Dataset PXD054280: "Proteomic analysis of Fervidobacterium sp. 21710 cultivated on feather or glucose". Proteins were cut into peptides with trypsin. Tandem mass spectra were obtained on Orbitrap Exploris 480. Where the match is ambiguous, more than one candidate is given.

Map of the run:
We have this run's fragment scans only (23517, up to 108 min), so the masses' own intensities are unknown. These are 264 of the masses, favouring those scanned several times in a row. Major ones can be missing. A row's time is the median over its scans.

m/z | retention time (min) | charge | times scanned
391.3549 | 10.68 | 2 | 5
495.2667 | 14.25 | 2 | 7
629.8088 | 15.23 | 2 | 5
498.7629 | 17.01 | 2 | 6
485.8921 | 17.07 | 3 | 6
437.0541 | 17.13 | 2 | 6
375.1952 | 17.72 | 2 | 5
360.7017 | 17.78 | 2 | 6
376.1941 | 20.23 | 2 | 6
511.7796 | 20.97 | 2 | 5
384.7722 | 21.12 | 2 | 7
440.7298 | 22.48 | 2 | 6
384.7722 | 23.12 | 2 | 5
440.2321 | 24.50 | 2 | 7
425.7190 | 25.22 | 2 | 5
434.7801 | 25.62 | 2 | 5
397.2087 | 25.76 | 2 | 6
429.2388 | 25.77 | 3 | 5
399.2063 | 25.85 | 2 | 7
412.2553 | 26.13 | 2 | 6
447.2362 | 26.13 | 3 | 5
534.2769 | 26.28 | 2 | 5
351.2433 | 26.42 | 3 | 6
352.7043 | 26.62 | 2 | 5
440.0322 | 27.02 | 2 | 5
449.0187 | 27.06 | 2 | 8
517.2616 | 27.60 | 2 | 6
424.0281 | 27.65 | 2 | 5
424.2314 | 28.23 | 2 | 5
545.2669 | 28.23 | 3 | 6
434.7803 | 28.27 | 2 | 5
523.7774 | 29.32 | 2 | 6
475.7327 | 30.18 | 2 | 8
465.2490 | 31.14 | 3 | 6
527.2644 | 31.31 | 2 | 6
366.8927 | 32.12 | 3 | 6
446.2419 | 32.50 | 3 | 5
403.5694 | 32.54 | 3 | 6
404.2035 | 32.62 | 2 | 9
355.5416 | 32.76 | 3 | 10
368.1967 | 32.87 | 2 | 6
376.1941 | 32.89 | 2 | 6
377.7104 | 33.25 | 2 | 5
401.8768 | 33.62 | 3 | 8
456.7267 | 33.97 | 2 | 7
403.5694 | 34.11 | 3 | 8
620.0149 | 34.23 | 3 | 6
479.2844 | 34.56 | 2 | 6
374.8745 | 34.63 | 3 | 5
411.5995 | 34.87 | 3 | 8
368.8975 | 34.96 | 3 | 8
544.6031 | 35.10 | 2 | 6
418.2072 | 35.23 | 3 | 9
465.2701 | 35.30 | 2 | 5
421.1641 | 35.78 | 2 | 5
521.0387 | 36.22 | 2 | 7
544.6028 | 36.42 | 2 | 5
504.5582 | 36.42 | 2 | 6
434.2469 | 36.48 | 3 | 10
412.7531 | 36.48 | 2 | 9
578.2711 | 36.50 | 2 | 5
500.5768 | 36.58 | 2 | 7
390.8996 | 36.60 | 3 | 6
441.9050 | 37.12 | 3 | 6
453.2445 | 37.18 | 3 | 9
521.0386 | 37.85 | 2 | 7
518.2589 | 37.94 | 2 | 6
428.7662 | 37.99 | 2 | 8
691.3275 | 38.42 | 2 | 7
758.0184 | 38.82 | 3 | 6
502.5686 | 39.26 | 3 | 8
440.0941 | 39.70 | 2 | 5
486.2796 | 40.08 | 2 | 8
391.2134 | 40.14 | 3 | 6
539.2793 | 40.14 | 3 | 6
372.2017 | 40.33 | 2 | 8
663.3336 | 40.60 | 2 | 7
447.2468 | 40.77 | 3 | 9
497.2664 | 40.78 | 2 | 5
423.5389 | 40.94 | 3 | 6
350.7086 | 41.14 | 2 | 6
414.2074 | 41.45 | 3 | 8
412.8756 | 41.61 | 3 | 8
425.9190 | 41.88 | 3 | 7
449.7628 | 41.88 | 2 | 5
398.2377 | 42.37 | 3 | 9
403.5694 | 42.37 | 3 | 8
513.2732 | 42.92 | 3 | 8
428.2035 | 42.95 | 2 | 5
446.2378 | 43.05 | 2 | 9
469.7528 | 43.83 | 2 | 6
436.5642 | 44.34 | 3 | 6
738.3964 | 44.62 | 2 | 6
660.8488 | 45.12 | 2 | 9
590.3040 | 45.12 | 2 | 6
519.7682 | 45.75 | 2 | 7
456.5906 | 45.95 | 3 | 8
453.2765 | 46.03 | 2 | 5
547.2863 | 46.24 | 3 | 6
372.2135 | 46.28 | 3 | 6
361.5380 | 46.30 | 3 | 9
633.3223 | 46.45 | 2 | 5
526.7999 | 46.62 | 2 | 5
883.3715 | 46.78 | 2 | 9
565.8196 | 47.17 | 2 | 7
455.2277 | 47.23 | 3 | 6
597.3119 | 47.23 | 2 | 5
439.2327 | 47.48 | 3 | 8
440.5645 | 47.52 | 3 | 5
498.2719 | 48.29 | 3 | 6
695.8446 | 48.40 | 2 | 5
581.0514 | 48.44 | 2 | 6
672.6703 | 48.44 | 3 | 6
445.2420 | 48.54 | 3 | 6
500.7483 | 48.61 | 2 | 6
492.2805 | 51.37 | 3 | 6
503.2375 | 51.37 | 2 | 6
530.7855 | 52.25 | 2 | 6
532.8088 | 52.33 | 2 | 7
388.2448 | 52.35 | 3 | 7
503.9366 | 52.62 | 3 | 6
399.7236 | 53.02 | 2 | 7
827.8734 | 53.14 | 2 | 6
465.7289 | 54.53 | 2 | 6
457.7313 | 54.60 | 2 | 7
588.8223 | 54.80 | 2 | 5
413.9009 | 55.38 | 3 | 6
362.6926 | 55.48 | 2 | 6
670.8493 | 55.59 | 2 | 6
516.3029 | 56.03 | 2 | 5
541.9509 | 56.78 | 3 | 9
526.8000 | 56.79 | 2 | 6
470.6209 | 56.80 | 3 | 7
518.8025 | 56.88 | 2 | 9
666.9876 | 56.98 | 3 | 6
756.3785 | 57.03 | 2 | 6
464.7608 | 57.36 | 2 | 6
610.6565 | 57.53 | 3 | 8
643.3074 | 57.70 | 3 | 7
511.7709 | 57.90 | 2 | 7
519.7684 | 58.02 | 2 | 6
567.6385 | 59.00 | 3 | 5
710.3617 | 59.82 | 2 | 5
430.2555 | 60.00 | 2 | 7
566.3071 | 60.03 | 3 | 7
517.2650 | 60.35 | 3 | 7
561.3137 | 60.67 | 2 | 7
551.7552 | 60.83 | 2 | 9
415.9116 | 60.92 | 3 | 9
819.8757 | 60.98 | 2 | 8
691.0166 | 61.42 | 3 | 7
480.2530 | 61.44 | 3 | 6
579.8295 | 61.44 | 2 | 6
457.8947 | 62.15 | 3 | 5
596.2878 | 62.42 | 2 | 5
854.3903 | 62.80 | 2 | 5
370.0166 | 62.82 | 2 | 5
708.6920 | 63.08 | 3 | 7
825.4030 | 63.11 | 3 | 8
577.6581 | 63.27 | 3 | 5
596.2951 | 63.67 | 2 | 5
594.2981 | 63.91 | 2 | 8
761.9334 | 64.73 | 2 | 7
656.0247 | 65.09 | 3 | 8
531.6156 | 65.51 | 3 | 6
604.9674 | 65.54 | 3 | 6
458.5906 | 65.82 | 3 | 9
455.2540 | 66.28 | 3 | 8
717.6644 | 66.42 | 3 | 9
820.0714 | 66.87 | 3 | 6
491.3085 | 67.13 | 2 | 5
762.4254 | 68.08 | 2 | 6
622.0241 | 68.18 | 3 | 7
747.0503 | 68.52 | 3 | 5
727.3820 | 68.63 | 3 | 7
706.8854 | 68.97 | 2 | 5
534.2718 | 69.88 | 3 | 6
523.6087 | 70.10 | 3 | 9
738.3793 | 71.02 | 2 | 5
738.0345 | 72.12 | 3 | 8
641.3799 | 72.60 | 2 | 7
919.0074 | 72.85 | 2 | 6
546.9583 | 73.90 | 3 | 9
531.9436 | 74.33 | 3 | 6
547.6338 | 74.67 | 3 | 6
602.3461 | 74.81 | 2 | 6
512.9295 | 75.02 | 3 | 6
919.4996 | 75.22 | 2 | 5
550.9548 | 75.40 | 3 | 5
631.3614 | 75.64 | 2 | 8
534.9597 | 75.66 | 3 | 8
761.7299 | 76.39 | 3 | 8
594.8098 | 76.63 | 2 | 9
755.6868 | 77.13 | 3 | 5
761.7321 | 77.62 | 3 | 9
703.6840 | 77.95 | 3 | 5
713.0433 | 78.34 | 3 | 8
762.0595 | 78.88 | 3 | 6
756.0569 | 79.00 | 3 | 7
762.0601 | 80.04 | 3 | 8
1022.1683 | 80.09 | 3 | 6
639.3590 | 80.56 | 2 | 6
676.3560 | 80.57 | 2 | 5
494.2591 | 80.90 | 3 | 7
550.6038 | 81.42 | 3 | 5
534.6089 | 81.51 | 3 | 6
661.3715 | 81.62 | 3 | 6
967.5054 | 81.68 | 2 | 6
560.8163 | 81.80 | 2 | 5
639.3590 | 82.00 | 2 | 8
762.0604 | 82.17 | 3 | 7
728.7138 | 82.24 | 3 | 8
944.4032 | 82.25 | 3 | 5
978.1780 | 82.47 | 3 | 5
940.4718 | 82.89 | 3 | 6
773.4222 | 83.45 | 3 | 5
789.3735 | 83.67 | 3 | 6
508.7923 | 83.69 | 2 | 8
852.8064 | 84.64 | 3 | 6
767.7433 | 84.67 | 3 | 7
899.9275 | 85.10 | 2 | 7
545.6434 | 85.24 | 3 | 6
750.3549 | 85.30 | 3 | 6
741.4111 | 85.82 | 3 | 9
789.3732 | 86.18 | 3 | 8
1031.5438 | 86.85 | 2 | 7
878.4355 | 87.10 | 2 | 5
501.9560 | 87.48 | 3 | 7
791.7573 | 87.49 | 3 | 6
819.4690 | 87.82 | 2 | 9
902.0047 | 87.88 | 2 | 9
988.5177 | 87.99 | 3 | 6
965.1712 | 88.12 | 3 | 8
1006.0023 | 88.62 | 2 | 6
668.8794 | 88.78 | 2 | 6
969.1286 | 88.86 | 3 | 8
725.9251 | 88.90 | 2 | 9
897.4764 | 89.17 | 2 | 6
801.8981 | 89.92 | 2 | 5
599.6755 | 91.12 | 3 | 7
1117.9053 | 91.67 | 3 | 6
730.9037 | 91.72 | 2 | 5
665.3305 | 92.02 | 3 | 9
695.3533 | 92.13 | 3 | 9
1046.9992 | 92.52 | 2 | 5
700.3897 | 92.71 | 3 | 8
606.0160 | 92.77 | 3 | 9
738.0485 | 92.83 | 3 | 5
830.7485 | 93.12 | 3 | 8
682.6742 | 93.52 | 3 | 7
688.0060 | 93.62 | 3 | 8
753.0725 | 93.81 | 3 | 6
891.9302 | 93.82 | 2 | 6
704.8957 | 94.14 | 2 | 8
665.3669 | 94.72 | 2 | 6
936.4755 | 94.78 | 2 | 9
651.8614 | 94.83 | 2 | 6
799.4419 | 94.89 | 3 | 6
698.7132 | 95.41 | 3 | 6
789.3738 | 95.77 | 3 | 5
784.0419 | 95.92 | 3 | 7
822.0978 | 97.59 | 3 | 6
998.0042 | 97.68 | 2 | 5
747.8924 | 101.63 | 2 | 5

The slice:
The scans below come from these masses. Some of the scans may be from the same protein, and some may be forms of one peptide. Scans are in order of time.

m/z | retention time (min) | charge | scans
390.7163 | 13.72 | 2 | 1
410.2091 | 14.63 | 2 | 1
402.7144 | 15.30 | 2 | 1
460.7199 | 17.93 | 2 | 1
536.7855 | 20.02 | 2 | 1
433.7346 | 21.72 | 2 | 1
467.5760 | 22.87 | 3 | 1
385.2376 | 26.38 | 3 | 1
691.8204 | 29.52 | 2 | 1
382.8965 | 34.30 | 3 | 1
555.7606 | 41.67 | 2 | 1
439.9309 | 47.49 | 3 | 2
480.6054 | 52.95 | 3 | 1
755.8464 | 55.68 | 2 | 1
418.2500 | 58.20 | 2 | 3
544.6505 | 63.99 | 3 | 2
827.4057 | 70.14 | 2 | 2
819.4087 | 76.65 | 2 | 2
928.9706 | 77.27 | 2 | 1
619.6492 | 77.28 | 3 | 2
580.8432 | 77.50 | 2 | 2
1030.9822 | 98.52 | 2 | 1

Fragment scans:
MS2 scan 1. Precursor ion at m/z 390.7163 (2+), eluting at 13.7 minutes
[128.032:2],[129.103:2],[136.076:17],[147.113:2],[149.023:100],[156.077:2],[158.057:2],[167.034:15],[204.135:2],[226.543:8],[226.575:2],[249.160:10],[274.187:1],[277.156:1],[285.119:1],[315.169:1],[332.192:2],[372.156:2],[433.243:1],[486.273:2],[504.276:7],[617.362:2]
Proposed peptide: YIATQGK 0.85; YLATQGK 0.15
These differ only by I and L, which have the same mass.
Interpreted peaks, taking the likeliest candidate: y1-H2O 129.103 | immonium Y 136.076 | y1 147.113 | y2 204.135 | a2 249.160 | b2 277.156 | y3-NH3 315.169 | y3 332.192 | y4 433.243 | y5-H2O 486.273 | y5 504.276 | y6 617.362

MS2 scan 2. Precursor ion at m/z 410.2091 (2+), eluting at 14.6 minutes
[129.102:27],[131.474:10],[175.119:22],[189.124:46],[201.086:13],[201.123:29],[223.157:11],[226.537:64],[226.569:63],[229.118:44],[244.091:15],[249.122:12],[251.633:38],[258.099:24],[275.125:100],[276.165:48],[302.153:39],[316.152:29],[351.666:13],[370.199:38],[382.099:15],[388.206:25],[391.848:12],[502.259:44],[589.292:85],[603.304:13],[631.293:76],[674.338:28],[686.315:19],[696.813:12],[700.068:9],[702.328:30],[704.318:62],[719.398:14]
Proposed peptide: HHIGGEAV 0.90
Interpreted peaks: y2 189.124 | internal GGE 244.091 | b5(2+) 251.633 | b2 275.125 | b6(2+) 316.152 | b7(2+) 351.666 | b3-H2O 370.199 | b3 388.206 | b5 502.259 | a6 603.304 | b6 631.293 | a7 674.338 | b7 702.328

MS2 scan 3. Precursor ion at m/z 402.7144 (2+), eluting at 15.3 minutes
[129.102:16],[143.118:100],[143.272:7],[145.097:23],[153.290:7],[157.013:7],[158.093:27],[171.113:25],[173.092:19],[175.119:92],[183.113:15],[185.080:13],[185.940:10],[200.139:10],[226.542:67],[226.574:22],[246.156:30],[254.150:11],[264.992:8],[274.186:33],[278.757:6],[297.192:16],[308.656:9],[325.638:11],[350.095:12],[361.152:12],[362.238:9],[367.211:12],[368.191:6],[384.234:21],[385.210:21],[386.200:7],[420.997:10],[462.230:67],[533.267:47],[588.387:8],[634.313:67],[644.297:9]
Proposed peptide: GLTASEAR 0.98
Interpreted peaks: a2 143.118 | internal TA-CO 145.097 | y1-NH3 158.093 | b2 171.113 | internal TA 173.092 | y1 175.119 | y2 246.156 | b3-H2O 254.150 | y6-H2O(2+) 308.656 | y4 462.230 | y5 533.267 | y6 634.313

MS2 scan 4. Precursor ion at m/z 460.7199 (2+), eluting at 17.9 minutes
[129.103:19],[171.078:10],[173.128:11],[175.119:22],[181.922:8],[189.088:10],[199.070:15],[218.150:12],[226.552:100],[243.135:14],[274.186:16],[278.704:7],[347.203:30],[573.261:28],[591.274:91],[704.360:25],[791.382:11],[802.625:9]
Proposed peptide: ESIEDTAR 0.95
Interpreted peaks: y1 175.119 | a2 189.088 | b2-H2O 199.070 | internal IE 243.135 | y3 347.203 | y5-H2O 573.261 | y5 591.274 | y6 704.360 | y7 791.382

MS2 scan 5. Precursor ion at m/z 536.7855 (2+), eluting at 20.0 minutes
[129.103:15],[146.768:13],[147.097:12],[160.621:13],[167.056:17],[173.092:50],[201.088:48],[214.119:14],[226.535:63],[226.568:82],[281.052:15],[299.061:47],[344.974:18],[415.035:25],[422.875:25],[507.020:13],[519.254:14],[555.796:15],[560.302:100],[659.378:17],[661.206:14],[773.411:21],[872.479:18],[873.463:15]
Proposed peptide: AEVNVPQSTK 0.90
Interpreted peaks: y1-H2O 129.103 | a2 173.092 | b2 201.088 | y5 560.302 | y6 659.378 | y7 773.411 | y8 872.479

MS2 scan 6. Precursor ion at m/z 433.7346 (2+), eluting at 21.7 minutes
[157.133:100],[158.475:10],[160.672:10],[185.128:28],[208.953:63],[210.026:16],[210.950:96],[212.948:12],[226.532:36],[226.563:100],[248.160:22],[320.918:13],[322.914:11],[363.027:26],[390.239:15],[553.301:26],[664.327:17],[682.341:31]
Proposed peptide: ALEYAATK 0.99
Interpreted peaks: a2 157.133 | b2 185.128 | y2 248.160 | y4 390.239 | y5 553.301 | y6-H2O 664.327 | y6 682.341

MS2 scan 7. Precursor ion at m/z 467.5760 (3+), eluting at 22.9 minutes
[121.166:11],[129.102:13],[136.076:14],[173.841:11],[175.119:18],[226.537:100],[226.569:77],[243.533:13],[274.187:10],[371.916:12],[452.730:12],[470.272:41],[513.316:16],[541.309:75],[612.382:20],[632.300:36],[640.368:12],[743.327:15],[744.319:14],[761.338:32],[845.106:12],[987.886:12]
Proposed peptide: RAIEAVENDEVR 0.99
Interpreted peaks: y1 175.119 | y2 274.187 | b4 470.272 | a5 513.316 | b5 541.309 | y5 632.300 | y6-H2O 743.327 | y6-NH3 744.319 | y6 761.338

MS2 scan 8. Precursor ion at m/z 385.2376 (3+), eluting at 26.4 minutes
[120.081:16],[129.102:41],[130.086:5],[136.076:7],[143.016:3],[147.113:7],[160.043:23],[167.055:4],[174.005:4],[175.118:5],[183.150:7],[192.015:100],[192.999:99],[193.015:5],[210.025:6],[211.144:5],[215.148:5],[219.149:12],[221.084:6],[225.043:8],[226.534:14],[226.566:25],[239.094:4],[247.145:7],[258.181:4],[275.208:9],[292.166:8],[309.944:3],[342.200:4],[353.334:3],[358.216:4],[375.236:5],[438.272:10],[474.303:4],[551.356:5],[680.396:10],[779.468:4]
Proposed peptide: KVFVELYKK 0.99
Interpreted peaks: immonium F 120.081 | y1-H2O 129.102 | y1-NH3 130.086 | immonium Y 136.076 | y1 147.113 | b2-NH3 211.144 | y2-NH3 258.181 | y2 275.208 | b3-NH3 358.216 | b3 375.236 | y3 438.272 | b4 474.303 | y4 551.356 | y5 680.396 | y6 779.468

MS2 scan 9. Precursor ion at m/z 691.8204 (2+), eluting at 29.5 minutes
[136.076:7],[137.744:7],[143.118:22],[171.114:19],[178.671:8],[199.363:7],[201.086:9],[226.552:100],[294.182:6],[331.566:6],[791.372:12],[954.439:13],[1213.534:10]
Proposed peptide: VAEEYVDETAEK 0.90
Interpreted peaks: immonium Y 136.076 | a2 143.118 | b2 171.114 | y7 791.372 | y8 954.439

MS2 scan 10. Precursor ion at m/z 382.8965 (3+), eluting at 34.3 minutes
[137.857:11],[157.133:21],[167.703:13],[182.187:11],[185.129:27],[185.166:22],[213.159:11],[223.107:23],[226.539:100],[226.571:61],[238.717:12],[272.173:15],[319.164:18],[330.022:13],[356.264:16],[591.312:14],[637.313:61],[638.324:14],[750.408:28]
Proposed peptide: LAVLLGGGGHPR 0.90
Interpreted peaks: a2 157.133 | b2 185.129 | y2 272.173 | y7(2+) 319.164 | y7 637.313 | y8 750.408

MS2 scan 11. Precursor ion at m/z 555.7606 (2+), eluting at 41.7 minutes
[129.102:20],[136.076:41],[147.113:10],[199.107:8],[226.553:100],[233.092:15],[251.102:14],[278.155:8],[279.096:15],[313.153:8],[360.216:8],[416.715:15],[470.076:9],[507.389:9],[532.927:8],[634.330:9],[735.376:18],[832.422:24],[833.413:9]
Proposed peptide: YDPTNIEMK 0.99
Interpreted peaks: y1-H2O 129.102 | immonium Y 136.076 | y1 147.113 | internal PT 199.107 | a2 251.102 | y2 278.155 | b2 279.096 | internal PTN 313.153 | y7(2+) 416.715 | y5 634.330 | y6 735.376 | y7 832.422

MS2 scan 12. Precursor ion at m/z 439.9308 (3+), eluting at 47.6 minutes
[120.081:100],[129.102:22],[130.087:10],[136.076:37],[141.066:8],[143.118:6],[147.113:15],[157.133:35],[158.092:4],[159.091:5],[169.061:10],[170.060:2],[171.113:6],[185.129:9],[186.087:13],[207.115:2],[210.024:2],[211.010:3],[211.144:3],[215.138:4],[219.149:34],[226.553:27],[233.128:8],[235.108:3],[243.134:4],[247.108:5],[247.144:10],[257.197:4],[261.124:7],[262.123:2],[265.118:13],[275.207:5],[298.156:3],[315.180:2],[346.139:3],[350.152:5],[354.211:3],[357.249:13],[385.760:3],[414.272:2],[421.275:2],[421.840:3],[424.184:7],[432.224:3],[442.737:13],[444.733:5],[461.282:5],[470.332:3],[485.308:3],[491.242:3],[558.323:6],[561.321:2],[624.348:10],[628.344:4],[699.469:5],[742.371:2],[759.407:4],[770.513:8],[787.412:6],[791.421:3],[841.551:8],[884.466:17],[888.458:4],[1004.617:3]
Relative to scan 6, this peptide measures about 451.32 Da heavier. Recurring here: that scan's b2. Shifted by that mass: that scan's y2 to 699.469 (y6 here), y4 to 841.551 (y8 here), y5 to 1004.617 (y9 here).
Proposed peptide: ALEYAATKLPIK 0.99
Interpreted peaks: y1-H2O 129.102 | y1-NH3 130.087 | immonium Y 136.076 | y1 147.113 | a2 157.133 | b2 185.129 | y3 357.249 | y7(2+) 385.760 | internal ATKL 414.272 | y8(2+) 421.275 | y4 470.332 | y10-H2O(2+) 558.323 | y6 699.469 | y7 770.513 | y8 841.551 | y9 1004.617

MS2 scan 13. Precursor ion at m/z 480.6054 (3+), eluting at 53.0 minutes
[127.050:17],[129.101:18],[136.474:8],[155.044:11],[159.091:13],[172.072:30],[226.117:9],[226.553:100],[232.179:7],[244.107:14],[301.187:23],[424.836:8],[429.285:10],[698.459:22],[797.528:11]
Proposed peptide: GNVEGWVAVVKPGK 0.90
Interpreted peaks: y1-H2O 129.101 | b2-NH3 155.044 | immonium W 159.091 | b2 172.072 | y3 301.187 | y4 429.285 | y7 698.459 | y8 797.528

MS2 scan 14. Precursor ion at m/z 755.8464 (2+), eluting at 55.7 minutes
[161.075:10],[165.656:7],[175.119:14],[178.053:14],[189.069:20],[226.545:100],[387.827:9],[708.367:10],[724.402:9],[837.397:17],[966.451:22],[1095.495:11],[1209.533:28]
Proposed peptide: GMLNEEEQEYIR 0.99
Interpreted peaks: a2 161.075 | y1 175.119 | b2 189.069 | y5 708.367 | y7 966.451 | y8 1095.495 | y9 1209.533

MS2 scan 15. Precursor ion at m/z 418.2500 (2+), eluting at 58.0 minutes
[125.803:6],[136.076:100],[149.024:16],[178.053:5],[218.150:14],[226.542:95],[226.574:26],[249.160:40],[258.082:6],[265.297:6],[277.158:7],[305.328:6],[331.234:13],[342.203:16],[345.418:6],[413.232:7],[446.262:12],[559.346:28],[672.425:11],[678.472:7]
Proposed peptide: YLLDIAK 0.99
Interpreted peaks: immonium Y 136.076 | y2 218.150 | a2 249.160 | b2 277.158 | y3 331.234 | internal LLD 342.203 | y4 446.262 | y5 559.346 | y6 672.425

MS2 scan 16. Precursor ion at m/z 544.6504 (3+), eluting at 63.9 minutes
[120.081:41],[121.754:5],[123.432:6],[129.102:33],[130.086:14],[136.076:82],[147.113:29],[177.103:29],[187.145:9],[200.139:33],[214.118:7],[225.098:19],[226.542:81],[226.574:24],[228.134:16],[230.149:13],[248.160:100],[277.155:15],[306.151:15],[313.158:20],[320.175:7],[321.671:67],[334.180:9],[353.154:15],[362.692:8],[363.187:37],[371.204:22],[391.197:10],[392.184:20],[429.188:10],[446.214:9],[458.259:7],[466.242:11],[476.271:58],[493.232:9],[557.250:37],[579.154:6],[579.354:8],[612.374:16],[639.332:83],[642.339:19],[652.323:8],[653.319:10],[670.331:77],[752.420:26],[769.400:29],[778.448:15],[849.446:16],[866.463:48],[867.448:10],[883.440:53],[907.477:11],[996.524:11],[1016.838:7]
Proposed peptide: KAVIAELEAQGYLVK 0.80
Interpreted peaks: y1-H2O 129.102 | y1-NH3 130.086 | immonium Y 136.076 | y1 147.113 | b2 200.139 | y5 579.354 | b6 612.374 | y14(2+) 752.420 | y7 778.448 | y8 907.477
Likely also present: GFSHQLVNIYLDTK (3+), giving y2 248.160 | y3 363.187 | b4 429.188 | y4 476.271 | b5 557.250 | y5 639.332 | b6 670.331 | b7 769.400 | y7 866.463 | b8 883.440 | b9 996.524

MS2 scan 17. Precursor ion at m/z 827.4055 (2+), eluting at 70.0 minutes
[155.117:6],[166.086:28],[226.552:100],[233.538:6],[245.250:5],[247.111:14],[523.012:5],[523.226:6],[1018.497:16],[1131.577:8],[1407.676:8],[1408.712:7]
Proposed peptide: VM(ox)FEIGGVDEETAIK 0.60
Interpreted peaks: b2 247.111 | b4 523.226 | y10 1018.497 | y11 1131.577 | y13 1407.676

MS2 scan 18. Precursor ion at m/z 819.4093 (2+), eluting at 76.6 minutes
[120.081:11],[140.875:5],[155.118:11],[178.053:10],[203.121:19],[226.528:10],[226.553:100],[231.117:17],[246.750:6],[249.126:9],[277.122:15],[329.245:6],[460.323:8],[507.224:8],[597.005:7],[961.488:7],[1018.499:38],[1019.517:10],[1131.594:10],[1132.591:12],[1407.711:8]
Proposed peptide: VMFEIGGVDEETAIK 0.90
Interpreted peaks: immonium F 120.081 | a2 203.121 | b2 231.117 | b4 507.224 | y9 961.488 | y10 1018.499 | y11 1131.594 | y11 isotope 1132.591 | y13 1407.711

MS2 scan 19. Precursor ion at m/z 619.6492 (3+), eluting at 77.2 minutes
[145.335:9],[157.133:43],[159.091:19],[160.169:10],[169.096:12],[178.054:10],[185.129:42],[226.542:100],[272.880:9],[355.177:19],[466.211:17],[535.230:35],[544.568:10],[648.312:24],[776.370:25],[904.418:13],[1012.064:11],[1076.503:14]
Proposed peptide: ALEPAWITAQQIEAC(cam)R 0.90
Interpreted peaks: a2 157.133 | immonium W 159.091 | internal PA 169.096 | b2 185.129 | internal PAW 355.177 | y4 535.230 | y5 648.312 | y6 776.370 | y7 904.418 | y9 1076.503

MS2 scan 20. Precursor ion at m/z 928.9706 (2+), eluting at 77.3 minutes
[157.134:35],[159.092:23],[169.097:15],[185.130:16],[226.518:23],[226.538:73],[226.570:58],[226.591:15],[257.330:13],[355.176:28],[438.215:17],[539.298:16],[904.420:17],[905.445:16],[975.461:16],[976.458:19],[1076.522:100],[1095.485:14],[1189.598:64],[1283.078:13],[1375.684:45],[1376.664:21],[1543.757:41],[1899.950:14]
The same neutral mass as scan 19, at another charge and at about the same time. The peaks in common include scan 19's b2, y7 and y9.
Proposed peptide: ALEPAWITAQQIEAC(cam)R 0.90
Interpreted peaks: a2 157.134 | immonium W 159.092 | internal PA 169.097 | b2 185.130 | internal PAW 355.176 | y7 904.420 | y8 975.461 | y8 isotope 976.458 | y9 1076.522 | y10 1189.598 | y11 1375.684 | y13 1543.757

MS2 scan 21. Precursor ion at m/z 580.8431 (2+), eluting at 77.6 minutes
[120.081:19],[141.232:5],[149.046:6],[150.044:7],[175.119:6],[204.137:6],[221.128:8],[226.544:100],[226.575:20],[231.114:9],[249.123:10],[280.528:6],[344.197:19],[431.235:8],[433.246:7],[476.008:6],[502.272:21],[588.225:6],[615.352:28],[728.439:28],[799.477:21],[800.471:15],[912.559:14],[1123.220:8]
Proposed peptide: FTLAILAAQGR 0.99
Interpreted peaks: immonium F 120.081 | y1 175.119 | a2 221.128 | b2-H2O 231.114 | b2 249.123 | b3-H2O 344.197 | y4 431.235 | b4 433.246 | y5 502.272 | y6 615.352 | y7 728.439 | y8 799.477 | y9 912.559

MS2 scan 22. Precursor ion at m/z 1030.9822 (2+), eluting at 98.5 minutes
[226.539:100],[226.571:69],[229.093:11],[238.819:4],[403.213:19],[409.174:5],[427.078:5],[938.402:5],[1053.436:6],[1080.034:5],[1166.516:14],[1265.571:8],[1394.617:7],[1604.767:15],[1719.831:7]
Proposed peptide: GNGIDPLEVIDEYGADPMR 0.90
Interpreted peaks: b3 229.093 | y3 403.213 | y8 938.402 | y9 1053.436 | y10 1166.516 | y11 1265.571 | y12 1394.617 | y14 1604.767

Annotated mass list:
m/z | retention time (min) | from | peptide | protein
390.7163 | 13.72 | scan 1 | YIATQGK | valS
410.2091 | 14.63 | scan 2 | HHIGGEAV | rplP
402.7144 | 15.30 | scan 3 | GLTASEAR | valS
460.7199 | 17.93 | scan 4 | ESIEDTAR | Ornithine carbamoyltransferase (A0A172T1Q7)
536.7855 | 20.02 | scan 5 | AEVNVPQSTK | valS
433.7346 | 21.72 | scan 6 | ALEYAATK | rplP
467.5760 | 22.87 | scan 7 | RAIEAVENDEVR | valS
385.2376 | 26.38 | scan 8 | KVFVELYKK | valS
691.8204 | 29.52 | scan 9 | VAEEYVDETAEK | valS
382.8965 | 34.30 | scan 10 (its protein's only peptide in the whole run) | LAVLLGGGGHPR | Phosphoesterase (A0A172T245) (rests on one peptide)
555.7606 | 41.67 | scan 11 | YDPTNIEMK | valS
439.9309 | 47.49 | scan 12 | ALEYAATKLPIK | rplP
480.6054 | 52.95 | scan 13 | GNVEGWVAVVKPGK | rplP
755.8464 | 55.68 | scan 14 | GMLNEEEQEYIR | valS
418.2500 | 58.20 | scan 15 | YLLDIAK | Ornithine carbamoyltransferase (A0A172T1Q7)
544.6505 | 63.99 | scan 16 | KAVIAELEAQGYLVK (uncertain) | valS, if the peptide is right
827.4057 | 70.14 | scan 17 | VM(ox)FEIGGVDEETAIK (uncertain) | rplP, if the peptide is right
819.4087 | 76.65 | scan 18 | VMFEIGGVDEETAIK | rplP
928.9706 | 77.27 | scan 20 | ALEPAWITAQQIEAC(cam)R | rplP
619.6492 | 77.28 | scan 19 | ALEPAWITAQQIEAC(cam)R | rplP
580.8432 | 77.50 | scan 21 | FTLAILAAQGR | valS
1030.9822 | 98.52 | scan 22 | GNGIDPLEVIDEYGADPMR | valS

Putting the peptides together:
- Scans 1, 3, 5, 7, 8, 9, 11, 14, 21 and 22: 10 peptides of Valine--tRNA ligase (valS, A0A172T2A4, Fervidobacterium pennivorans). These scans cover residues 7-15, 93-99, 154-162, 309-316, 367-378, 527-556, 706-717, 734-743 and 750-761 of its 867 residues. Scan 16 may belong here too.
- Scans 2, 6, 12, 13, 18, 19 and 20: 6 peptides of Large ribosomal subunit protein uL16 (rplP, A0A172T0T0, Fervidobacterium pennivorans). These scans cover residues 36-51, 88-128 and 135-142 of its 142 residues. Scan 17 may belong here too.
- Scans 4 and 15: 2 peptides of Ornithine carbamoyltransferase (JM64_02115, A0A172T1Q7, Fervidobacterium pennivorans). These scans cover residues 23-29 and 89-96 of its 313 residues.